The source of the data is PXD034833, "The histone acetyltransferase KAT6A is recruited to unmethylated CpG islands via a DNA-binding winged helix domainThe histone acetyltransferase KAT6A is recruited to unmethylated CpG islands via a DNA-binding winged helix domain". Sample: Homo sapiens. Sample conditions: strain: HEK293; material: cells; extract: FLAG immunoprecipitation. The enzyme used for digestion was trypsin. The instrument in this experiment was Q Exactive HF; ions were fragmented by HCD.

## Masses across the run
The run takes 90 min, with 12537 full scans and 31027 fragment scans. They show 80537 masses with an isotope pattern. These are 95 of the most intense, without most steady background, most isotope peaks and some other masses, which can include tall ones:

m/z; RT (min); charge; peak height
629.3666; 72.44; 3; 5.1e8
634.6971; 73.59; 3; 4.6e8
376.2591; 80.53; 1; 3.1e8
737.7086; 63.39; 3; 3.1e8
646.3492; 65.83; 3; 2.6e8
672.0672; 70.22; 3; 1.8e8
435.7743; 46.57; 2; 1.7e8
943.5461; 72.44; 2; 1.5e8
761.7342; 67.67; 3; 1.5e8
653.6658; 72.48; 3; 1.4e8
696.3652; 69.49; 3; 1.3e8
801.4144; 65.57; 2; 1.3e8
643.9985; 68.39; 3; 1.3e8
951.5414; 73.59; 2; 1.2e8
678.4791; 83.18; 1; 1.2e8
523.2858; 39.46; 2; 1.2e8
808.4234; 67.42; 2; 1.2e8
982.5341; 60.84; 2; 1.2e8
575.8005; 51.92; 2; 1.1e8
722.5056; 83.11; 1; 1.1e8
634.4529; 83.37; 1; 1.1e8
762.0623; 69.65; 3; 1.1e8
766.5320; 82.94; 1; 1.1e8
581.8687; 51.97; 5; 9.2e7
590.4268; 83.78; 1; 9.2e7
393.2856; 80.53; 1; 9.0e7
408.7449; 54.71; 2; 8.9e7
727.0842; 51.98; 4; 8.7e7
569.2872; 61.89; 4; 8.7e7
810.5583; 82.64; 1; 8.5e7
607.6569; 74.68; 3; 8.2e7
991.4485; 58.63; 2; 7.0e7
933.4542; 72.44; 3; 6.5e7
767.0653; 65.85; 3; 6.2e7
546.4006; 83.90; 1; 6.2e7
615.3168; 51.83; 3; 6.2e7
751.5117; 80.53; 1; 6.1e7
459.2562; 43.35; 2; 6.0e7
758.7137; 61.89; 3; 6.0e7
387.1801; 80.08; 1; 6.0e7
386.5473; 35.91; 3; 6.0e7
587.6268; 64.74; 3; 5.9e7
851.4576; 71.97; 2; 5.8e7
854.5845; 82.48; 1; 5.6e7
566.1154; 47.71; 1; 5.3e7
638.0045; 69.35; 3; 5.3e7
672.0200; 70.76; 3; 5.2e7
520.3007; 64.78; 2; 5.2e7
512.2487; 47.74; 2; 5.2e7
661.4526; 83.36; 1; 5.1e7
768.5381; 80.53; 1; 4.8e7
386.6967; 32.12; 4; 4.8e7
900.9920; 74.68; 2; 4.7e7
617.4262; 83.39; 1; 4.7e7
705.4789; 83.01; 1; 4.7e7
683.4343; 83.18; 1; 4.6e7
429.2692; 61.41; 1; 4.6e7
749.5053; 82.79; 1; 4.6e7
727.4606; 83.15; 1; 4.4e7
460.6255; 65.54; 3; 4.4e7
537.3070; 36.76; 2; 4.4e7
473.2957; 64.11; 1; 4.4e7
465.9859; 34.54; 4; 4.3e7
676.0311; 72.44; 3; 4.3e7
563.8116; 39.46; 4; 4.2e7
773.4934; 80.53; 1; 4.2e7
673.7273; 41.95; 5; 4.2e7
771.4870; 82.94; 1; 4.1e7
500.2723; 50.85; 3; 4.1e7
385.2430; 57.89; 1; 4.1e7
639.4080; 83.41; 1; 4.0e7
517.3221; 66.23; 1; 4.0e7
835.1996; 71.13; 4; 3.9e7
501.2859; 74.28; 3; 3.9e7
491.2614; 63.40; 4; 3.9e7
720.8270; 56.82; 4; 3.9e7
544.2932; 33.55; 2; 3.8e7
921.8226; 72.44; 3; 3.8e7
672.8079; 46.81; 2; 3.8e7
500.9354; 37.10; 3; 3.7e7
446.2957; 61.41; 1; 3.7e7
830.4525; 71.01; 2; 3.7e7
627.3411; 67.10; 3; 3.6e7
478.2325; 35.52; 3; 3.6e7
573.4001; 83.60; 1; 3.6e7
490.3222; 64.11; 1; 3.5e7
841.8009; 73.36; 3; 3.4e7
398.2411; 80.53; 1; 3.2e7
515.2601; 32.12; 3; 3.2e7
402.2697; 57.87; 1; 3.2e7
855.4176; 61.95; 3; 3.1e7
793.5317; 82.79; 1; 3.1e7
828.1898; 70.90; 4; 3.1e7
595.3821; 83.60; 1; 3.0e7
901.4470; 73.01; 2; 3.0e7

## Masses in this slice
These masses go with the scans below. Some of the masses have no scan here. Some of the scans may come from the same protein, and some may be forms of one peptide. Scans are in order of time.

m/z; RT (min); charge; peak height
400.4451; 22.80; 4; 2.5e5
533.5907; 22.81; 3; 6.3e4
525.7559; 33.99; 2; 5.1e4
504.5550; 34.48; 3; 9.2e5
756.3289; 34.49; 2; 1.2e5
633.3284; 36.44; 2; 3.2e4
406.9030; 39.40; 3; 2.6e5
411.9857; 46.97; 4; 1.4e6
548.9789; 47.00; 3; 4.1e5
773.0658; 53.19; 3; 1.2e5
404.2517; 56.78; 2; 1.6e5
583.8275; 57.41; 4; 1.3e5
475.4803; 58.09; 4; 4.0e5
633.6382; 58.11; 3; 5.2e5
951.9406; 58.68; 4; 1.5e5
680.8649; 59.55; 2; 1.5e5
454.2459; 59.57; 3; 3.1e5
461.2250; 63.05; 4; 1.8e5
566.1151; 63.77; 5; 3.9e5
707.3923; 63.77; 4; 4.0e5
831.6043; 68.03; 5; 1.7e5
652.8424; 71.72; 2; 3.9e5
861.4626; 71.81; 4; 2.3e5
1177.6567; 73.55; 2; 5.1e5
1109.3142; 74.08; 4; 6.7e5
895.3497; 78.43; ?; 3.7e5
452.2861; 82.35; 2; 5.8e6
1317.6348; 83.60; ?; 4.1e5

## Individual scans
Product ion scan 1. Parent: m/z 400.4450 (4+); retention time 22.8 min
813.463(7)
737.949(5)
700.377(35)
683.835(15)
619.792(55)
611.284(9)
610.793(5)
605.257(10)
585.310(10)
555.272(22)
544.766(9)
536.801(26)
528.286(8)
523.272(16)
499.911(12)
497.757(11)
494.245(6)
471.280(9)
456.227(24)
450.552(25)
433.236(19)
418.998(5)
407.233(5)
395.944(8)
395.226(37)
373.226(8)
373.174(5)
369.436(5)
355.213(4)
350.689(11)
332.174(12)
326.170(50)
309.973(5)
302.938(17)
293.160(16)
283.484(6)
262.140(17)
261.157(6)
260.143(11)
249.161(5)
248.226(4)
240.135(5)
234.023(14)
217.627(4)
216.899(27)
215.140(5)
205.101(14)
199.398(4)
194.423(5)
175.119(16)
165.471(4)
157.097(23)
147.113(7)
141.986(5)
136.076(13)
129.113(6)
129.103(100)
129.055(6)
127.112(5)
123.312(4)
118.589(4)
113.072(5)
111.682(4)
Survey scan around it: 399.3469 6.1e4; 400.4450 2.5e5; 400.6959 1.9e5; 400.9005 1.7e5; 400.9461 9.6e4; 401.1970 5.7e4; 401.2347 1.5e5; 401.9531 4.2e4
Top hit: TMKEDEKRYNER (0.99)
Annotation: [(619.792, "y9^2"), (456.227, "y10^3"), (555.272, "y8^2"), (433.236, "y6^2"), (175.119, "y1"), (683.835, "y10^2"), (205.101, "a2"), (136.076, "imm(Y)"), (332.174, "y7^3"), (499.911, "y11^3"), (497.757, "y7^2"), (605.257, "b5"), (611.284, "y9-17^2"), (395.944, "precursor-18^4"), (129.113, "imm(R)"), (610.793, "y9-18^2"), (373.174, "internal-KED")]

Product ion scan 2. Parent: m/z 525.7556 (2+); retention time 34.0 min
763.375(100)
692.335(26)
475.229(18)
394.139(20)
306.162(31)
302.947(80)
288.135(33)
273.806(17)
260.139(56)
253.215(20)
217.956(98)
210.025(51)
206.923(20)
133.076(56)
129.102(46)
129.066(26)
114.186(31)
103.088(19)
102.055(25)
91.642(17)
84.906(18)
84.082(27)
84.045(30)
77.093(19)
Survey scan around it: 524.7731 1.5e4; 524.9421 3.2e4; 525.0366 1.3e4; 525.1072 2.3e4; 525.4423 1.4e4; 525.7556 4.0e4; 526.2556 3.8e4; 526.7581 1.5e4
Top hit: TWAEKEMR (0.99)
Annotation: [(763.375, "y6"), (260.139, "a2"), (288.135, "b2"), (306.162, "y2"), (84.045, "imm(E-18)"), (84.082, "imm(K-17)"), (692.335, "y5"), (102.055, "imm(E)"), (475.229, "y7^2")]

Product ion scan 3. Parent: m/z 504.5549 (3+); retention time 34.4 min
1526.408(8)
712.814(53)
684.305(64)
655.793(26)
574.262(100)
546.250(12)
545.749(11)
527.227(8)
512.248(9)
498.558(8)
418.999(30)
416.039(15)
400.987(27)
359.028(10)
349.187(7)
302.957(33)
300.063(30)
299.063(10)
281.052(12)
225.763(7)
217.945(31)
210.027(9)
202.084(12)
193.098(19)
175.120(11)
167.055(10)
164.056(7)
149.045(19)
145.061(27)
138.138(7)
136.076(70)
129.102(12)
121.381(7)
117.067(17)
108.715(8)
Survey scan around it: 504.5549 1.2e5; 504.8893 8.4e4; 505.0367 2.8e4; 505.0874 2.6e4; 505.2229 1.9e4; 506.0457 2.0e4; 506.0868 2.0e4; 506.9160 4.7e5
Top hit: SGGYGGSRDYYSSR (0.99)
Annotation: [(574.262, "y10^2"), (136.076, "imm(Y)"), (684.305, "y12^2"), (712.814, "y13^2"), (145.061, "b2"), (655.793, "y11^2"), (117.067, "a2"), (202.084, "b3"), (546.250, "y9^2 13C"), (545.749, "y9^2"), (175.120, "y1"), (512.248, "y4"), (498.558, "precursor-18^3"), (349.187, "y3")]

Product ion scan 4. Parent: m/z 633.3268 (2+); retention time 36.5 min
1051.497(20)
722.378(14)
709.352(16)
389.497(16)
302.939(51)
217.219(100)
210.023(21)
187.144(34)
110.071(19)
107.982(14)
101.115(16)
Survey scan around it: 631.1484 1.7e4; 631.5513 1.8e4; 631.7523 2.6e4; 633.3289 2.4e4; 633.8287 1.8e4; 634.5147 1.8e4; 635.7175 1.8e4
Top hit: TLNEVKNYER (0.60) / anything else (0.40)
Annotation: [(187.144, "a2"), (1051.497, "y8"), (709.352, "y5")]

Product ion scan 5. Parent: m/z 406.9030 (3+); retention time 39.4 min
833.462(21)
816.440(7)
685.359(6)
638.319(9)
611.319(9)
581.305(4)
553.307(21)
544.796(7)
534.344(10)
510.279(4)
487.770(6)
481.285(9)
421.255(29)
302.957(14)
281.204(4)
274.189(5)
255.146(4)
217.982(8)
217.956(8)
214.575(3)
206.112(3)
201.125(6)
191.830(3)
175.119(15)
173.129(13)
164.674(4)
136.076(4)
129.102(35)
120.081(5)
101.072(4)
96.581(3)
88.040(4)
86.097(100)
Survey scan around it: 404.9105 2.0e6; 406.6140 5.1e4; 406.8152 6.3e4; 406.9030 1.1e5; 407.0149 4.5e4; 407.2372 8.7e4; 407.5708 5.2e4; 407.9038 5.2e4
Top hit: IGSKGNQIFVR (0.99)
Annotation: [(86.097, "imm(L/I)"), (421.255, "y3"), (833.462, "y7"), (553.307, "y10^2"), (175.119, "y1"), (534.344, "y4"), (481.285, "y8^2"), (816.440, "y7-17"), (544.796, "y10-17^2"), (685.359, "b7"), (120.081, "imm(F)"), (274.189, "y2"), (101.072, "imm(Q)")]

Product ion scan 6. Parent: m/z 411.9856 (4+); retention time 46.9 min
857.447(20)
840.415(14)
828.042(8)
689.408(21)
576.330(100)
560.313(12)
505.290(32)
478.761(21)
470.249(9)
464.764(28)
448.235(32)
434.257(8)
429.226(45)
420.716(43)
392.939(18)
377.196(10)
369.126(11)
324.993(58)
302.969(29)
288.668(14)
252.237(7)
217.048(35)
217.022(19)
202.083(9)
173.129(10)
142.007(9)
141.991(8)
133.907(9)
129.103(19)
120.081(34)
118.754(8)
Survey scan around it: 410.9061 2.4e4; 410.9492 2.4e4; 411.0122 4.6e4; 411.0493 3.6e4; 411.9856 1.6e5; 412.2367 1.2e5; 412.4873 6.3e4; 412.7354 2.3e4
Top hit: KREELSNVLAAMRK (0.90)
Annotation: [(576.330, "y5"), (429.226, "b7^2"), (420.716, "b7-17^2"), (505.290, "y4"), (689.408, "y6"), (478.761, "b8^2"), (857.447, "b7"), (129.103, "y1-18"), (840.415, "b7-17"), (288.668, "y5^2"), (470.249, "b8-17^2"), (202.083, "internal-SN"), (434.257, "y3")]

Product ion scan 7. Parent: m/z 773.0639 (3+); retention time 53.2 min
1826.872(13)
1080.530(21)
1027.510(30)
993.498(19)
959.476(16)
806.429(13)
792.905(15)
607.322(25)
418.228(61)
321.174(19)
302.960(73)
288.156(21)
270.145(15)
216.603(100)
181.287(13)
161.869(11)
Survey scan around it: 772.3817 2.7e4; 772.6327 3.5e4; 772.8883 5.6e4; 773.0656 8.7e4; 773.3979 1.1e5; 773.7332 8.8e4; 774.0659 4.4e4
Top hit: SSLLASRYDSPINSASHIPSSK (0.90)
Annotation: [(418.228, "y4"), (1027.510, "y10"), (1080.530, "b10"), (288.156, "b3"), (993.498, "b9"), (321.174, "y3"), (270.145, "b3-18")]

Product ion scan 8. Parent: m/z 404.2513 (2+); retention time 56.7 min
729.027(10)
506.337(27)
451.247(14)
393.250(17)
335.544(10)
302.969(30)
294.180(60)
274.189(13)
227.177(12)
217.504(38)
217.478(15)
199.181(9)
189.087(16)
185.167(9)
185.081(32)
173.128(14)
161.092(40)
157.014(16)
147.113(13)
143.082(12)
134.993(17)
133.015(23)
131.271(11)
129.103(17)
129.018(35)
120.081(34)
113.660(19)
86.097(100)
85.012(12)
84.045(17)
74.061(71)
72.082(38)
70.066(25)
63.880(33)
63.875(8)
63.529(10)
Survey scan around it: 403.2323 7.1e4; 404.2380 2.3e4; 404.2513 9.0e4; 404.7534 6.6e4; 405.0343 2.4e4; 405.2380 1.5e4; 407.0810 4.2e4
Top hit: TSILVFK (0.85) / anything else (0.15)
Annotation: [(86.097, "imm(L/I)"), (74.061, "a1"), (294.180, "y2"), (161.092, "a2"), (72.082, "imm(V)"), (120.081, "imm(F)"), (506.337, "y4"), (393.250, "y3"), (129.103, "y1-18"), (189.087, "b2"), (147.113, "y1"), (227.177, "internal-IL"), (199.181, "internal-IL-28")]

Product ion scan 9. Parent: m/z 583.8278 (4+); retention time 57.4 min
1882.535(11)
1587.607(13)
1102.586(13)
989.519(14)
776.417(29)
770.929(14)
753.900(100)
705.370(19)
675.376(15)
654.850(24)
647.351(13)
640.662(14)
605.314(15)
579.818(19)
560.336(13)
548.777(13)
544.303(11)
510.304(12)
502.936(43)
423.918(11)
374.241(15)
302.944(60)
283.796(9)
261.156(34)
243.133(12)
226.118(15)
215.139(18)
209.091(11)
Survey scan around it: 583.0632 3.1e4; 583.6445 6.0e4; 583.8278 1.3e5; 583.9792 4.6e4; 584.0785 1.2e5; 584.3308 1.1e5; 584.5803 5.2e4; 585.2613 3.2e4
Top hit: KFENKINLDKLNVTDSVINK (0.90)
Annotation: [(261.156, "y2"), (776.417, "y7"), (675.376, "y6"), (374.241, "y3"), (989.519, "y9"), (560.336, "y5"), (1102.586, "b9"), (647.351, "b5")]

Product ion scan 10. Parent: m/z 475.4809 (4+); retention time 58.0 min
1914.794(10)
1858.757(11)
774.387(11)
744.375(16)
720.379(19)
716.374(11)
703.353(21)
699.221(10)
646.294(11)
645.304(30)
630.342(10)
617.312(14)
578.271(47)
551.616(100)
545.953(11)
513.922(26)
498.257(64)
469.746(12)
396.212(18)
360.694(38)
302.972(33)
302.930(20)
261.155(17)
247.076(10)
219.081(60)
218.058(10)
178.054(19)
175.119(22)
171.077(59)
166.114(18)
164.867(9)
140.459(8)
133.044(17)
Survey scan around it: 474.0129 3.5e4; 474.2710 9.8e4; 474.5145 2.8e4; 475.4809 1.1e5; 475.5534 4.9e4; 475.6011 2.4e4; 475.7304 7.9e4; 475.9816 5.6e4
Top hit: DMIREVC(cam)GFAPYERR (0.99)
Annotation: [(551.616, "y13^3"), (498.257, "y8^2"), (219.081, "a2"), (578.271, "y9^2"), (360.694, "y5^2"), (645.304, "b5"), (513.922, "y12^3"), (175.119, "y1"), (703.353, "y5-17"), (720.379, "y5"), (396.212, "y6^2"), (166.114, "y2^2"), (133.044, "imm(C(cam))"), (744.375, "b6"), (617.312, "a5"), (469.746, "y7^2"), (716.374, "a6"), (774.387, "y6-17"), (247.076, "b2"), (218.058, "internal-C(cam)G")]

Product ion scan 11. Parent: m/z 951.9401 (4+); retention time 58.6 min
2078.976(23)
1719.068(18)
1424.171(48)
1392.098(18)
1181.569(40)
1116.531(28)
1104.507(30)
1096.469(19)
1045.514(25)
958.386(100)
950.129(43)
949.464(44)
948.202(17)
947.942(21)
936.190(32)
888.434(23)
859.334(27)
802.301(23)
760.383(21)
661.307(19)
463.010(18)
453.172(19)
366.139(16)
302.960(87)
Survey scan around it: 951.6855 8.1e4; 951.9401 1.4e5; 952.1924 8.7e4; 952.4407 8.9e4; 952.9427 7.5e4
Top hit: not identified

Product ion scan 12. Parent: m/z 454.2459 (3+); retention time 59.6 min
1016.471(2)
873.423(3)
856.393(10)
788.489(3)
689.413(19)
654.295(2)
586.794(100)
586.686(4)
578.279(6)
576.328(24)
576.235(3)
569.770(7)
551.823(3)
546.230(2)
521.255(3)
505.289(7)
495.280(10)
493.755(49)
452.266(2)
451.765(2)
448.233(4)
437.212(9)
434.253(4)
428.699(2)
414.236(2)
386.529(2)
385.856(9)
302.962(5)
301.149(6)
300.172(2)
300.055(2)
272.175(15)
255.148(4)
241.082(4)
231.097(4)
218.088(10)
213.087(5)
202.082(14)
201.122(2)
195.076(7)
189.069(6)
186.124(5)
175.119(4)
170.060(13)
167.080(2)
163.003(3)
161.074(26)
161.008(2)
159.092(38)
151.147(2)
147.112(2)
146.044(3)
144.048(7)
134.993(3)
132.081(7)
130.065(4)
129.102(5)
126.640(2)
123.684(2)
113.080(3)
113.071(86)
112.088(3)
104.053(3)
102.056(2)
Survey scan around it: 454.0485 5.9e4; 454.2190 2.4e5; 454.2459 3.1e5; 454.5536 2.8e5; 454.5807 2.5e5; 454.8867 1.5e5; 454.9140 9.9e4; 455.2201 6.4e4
Against scan 6, the neutral mass is about 284.20 Da lighter. Shared peaks include scan 6's y3, y4, y5 and y6.
Top hit: EELSNVLAAMRK (0.90)
Annotation: [(576.328, "y5"), (689.413, "y6"), (495.280, "y9^2"), (505.289, "y4"), (129.102, "y1-18"), (434.253, "y3"), (231.097, "a2"), (241.082, "b2-18"), (104.053, "imm(M)"), (551.823, "y10^2"), (112.088, "imm(R-17)"), (147.112, "y1"), (102.056, "a1"), (451.765, "y8^2")]

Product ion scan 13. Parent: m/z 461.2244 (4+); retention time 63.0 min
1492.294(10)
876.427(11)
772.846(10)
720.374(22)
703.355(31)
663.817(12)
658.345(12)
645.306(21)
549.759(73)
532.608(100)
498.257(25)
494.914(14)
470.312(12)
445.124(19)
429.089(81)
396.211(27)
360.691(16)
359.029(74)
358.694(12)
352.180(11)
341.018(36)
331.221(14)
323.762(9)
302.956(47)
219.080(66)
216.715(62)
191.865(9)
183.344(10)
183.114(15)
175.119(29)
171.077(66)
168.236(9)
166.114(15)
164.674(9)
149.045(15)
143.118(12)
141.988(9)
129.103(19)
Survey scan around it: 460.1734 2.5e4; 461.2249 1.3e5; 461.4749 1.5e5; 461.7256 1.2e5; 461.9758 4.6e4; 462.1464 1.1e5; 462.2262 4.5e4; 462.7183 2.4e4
Against scan 10, this peptide measures about 57.03 Da lighter. The peaks in common include that scan's b5, y1, y2^2, y5, y5^2, y6^2 and y8^2. Moved by the same mass, divided by the ion's charge: scan 10's y9^2 to 549.759, y12^3 to 494.914, y13^3 to 532.608.
Top hit: DMIREVCGFAPYERR (0.99)
Annotation: [(532.608, "y13^3"), (549.759, "y9^2"), (219.080, "a2"), (703.355, "y5-17"), (175.119, "y1"), (396.211, "y6^2"), (498.257, "y8^2"), (720.374, "y5"), (645.306, "b5"), (360.691, "y5^2"), (166.114, "y2^2"), (494.914, "y12^3"), (331.221, "y2"), (663.817, "y11^2"), (352.180, "y5-17^2")]

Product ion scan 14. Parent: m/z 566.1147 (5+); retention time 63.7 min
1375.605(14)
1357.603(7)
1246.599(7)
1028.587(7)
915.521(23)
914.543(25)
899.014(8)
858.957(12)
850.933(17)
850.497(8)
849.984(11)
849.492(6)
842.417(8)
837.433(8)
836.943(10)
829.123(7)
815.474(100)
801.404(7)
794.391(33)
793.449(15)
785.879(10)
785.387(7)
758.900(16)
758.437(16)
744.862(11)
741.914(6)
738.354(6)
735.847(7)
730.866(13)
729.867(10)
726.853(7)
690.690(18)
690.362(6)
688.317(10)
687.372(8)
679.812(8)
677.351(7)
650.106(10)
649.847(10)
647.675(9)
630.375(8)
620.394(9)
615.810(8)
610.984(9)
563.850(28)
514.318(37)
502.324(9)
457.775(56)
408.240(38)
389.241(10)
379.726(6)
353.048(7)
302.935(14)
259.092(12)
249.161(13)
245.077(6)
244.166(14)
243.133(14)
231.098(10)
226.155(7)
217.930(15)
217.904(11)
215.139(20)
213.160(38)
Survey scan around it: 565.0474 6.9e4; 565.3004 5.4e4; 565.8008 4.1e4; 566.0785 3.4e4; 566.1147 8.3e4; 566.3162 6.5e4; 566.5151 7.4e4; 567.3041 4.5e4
Top hit: VLEDSDLKKSDIDEIVLVGGSTRIPK (0.90)
Annotation: [(815.474, "y8"), (457.775, "y9^2"), (408.240, "y8^2"), (213.160, "b2"), (514.318, "y10^2"), (794.391, "b14^2"), (563.850, "y11^2"), (914.543, "y9"), (215.139, "internal-LE-28"), (850.933, "b15^2"), (243.133, "internal-LE"), (244.166, "y2"), (785.879, "b14-17^2"), (729.867, "b13^2"), (620.394, "y12^2"), (615.810, "b11^2"), (842.417, "b15-17^2"), (226.155, "y2-18"), (785.387, "b14-18^2"), (829.123, "y23^3"), (379.726, "y7^2"), (245.077, "internal-ED")]

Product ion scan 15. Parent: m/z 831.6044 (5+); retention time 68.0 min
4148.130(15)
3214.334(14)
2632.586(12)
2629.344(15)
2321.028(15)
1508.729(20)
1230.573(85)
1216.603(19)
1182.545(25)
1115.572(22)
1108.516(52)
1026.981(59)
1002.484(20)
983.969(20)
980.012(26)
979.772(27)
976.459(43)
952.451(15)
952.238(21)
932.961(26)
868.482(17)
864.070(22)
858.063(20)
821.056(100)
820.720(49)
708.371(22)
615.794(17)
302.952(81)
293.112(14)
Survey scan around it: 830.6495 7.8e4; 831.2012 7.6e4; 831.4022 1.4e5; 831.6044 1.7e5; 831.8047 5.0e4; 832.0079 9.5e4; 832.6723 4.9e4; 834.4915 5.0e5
Top hit: AIYDIERPDLITYEPFYTSGYDDKQERQSLGESPR with an M+2 precursor (0.60) / anything else (0.40)
Annotation: [(821.056, "y21^3 13C"), (1230.573, "y21^2"), (1026.981, "y18^2"), (1108.516, "y19^2"), (820.720, "y21^3"), (976.459, "y17^2")]

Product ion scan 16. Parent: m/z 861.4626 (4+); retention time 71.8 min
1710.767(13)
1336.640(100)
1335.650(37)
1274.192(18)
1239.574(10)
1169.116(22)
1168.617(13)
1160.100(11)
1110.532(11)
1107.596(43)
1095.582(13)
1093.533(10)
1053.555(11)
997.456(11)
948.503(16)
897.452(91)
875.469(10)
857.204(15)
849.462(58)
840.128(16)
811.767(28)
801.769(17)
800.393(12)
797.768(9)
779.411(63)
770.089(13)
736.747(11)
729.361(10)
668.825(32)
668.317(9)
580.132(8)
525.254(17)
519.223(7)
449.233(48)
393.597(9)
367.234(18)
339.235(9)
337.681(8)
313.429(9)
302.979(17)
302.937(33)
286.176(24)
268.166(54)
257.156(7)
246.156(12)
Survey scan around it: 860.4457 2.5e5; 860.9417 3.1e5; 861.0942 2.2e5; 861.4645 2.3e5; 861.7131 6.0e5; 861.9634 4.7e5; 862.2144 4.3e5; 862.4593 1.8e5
Top hit: ALLEREAEEARRQLAALGQTEPLPAEAPWAR (0.90)
Annotation: [(897.452, "y8"), (779.411, "b21^3"), (849.462, "b23^3"), (449.233, "y8^2"), (1107.596, "y10"), (811.767, "b22^3"), (1169.116, "b21^2 13C"), (948.503, "b26^3"), (857.204, "precursor-17^4"), (1095.582, "b20-17^2"), (1168.617, "b21^2"), (246.156, "y2"), (800.393, "y7"), (1160.100, "b21-17^2"), (1053.555, "b19^2"), (729.361, "y6")]

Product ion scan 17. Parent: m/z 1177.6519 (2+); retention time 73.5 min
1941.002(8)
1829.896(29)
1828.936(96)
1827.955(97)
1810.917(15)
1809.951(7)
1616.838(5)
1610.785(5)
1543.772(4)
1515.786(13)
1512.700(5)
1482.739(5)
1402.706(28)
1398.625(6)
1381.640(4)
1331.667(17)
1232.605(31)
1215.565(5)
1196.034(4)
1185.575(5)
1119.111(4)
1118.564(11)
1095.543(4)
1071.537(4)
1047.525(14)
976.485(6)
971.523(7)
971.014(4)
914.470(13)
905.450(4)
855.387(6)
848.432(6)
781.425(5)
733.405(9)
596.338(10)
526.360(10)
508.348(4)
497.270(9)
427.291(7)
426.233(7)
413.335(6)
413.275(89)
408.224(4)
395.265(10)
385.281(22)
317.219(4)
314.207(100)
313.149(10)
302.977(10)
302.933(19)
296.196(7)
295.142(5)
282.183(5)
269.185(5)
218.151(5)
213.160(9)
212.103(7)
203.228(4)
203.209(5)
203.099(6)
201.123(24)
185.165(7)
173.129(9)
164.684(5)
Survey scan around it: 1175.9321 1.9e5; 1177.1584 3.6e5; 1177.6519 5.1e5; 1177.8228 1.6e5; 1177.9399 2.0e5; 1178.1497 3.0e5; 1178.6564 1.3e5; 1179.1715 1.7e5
Top hit: SLLVIPNTLAVNAAQDSTDLVAK with an M+1 precursor (0.90)
Annotation: [(314.207, "b3"), (1827.955, "y18"), (413.275, "b4"), (1232.605, "y12"), (1402.706, "y14"), (201.123, "b2"), (385.281, "a4"), (1331.667, "y13"), (1810.917, "y18-17"), (1047.525, "y10"), (1515.786, "y15"), (914.470, "y18^2"), (1118.564, "y11"), (313.149, "internal-PNT"), (526.360, "b5"), (395.265, "b4-18"), (596.338, "internal-PNTLAV"), (213.160, "internal-LV"), (733.405, "y7"), (497.270, "internal-PNTLA"), (173.129, "a2"), (1941.002, "y19"), (426.233, "internal-IPNT"), (296.196, "b3-18"), (185.165, "internal-LV-28"), (1809.951, "y18-18"), (212.103, "internal-PN"), (971.523, "y19^2 13C"), (848.432, "y8"), (976.485, "y9"), (1215.565, "y12-17"), (1616.838, "y16"), (218.151, "y2"), (508.348, "b5-18"), (317.219, "y3"), (971.014, "y19^2")]

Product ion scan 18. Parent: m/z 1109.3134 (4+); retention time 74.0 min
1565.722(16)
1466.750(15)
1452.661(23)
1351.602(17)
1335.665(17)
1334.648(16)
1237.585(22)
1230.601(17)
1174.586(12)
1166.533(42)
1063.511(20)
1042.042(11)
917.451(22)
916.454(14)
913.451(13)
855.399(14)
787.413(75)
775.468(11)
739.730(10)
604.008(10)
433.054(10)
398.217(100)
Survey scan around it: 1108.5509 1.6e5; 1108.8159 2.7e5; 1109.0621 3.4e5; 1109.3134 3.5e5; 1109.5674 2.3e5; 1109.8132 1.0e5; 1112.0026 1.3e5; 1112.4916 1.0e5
Top hit: no confident match

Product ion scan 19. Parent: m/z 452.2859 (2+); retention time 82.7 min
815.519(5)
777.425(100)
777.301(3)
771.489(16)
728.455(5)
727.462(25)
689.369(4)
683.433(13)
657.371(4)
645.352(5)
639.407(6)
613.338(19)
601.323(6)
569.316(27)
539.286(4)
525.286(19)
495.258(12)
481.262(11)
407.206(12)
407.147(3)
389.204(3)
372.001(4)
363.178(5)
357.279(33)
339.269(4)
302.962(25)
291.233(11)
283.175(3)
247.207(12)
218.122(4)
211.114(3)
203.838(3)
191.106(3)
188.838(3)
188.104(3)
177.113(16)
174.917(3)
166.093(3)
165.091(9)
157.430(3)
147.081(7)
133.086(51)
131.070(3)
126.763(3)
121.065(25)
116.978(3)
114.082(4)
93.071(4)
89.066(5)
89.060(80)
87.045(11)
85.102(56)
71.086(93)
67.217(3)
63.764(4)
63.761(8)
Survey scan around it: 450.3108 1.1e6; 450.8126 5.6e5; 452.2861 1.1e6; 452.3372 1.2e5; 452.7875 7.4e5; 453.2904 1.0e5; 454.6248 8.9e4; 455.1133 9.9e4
Top hit: unknown

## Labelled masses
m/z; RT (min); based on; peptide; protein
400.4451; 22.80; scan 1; TMKEDEKRYNER; AIFM1
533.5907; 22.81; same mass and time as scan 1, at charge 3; TMKEDEKRYNER; AIFM1
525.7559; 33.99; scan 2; TWAEKEMR; RIOK1
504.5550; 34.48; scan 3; SGGYGGSRDYYSSR; CIRBP
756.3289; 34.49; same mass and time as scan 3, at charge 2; SGGYGGSRDYYSSR; CIRBP
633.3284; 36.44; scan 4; TLNEVKNYER (uncertain); RIOK1, if the peptide is right
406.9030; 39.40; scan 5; IGSKGNQIFVR; MYEF2
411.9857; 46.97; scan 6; KREELSNVLAAMRK; RPL36
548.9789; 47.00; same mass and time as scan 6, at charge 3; KREELSNVLAAMRK; RPL36
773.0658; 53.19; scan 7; SSLLASRYDSPINSASHIPSSK; ABLIM1
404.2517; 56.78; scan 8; TSILVFK; RIOK1
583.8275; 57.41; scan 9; KFENKINLDKLNVTDSVINK; RIOK1
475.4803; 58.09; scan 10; DMIREVC(cam)GFAPYERR; RPL36
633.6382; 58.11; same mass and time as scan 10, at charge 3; DMIREVC(cam)GFAPYERR; RPL36
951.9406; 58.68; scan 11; unknown; -
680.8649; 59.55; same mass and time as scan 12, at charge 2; EELSNVLAAMRK; RPL36
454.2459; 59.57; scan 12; EELSNVLAAMRK; RPL36
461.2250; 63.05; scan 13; DMIREVCGFAPYERR; RPL36
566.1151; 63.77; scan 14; VLEDSDLKKSDIDEIVLVGGSTRIPK; HSPA5
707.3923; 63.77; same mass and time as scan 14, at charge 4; VLEDSDLKKSDIDEIVLVGGSTRIPK; HSPA5
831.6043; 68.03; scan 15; AIYDIERPDLITYEPFYTSGYDDKQERQSLGESPR with an M+2 precursor (uncertain); ABLIM1, if the peptide is right
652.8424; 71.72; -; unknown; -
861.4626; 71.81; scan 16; ALLEREAEEARRQLAALGQTEPLPAEAPWAR; ARHGEF2
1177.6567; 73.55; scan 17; SLLVIPNTLAVNAAQDSTDLVAK with an M+1 precursor; TCP1
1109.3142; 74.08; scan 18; unknown; -
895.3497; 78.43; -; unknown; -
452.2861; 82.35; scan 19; likely an ethoxylated polymer, one of a series with steps of C2H4O; -
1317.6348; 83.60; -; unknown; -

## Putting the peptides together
- Scans 2, 8 and 9: 3 peptides of Serine/threonine-protein kinase RIO1 (RIOK1, Q9BRS2). These scans cover residues 115-134, 212-218 and 245-252 of its 568 residues. Scan 4 may belong here too.
- Scans 6, 10, 12 and 13: 3 peptides of Large ribosomal subunit protein eL36 (RPL36, Q9Y3U8). These scans cover residues 42-56 and 86-99 of its 105 residues.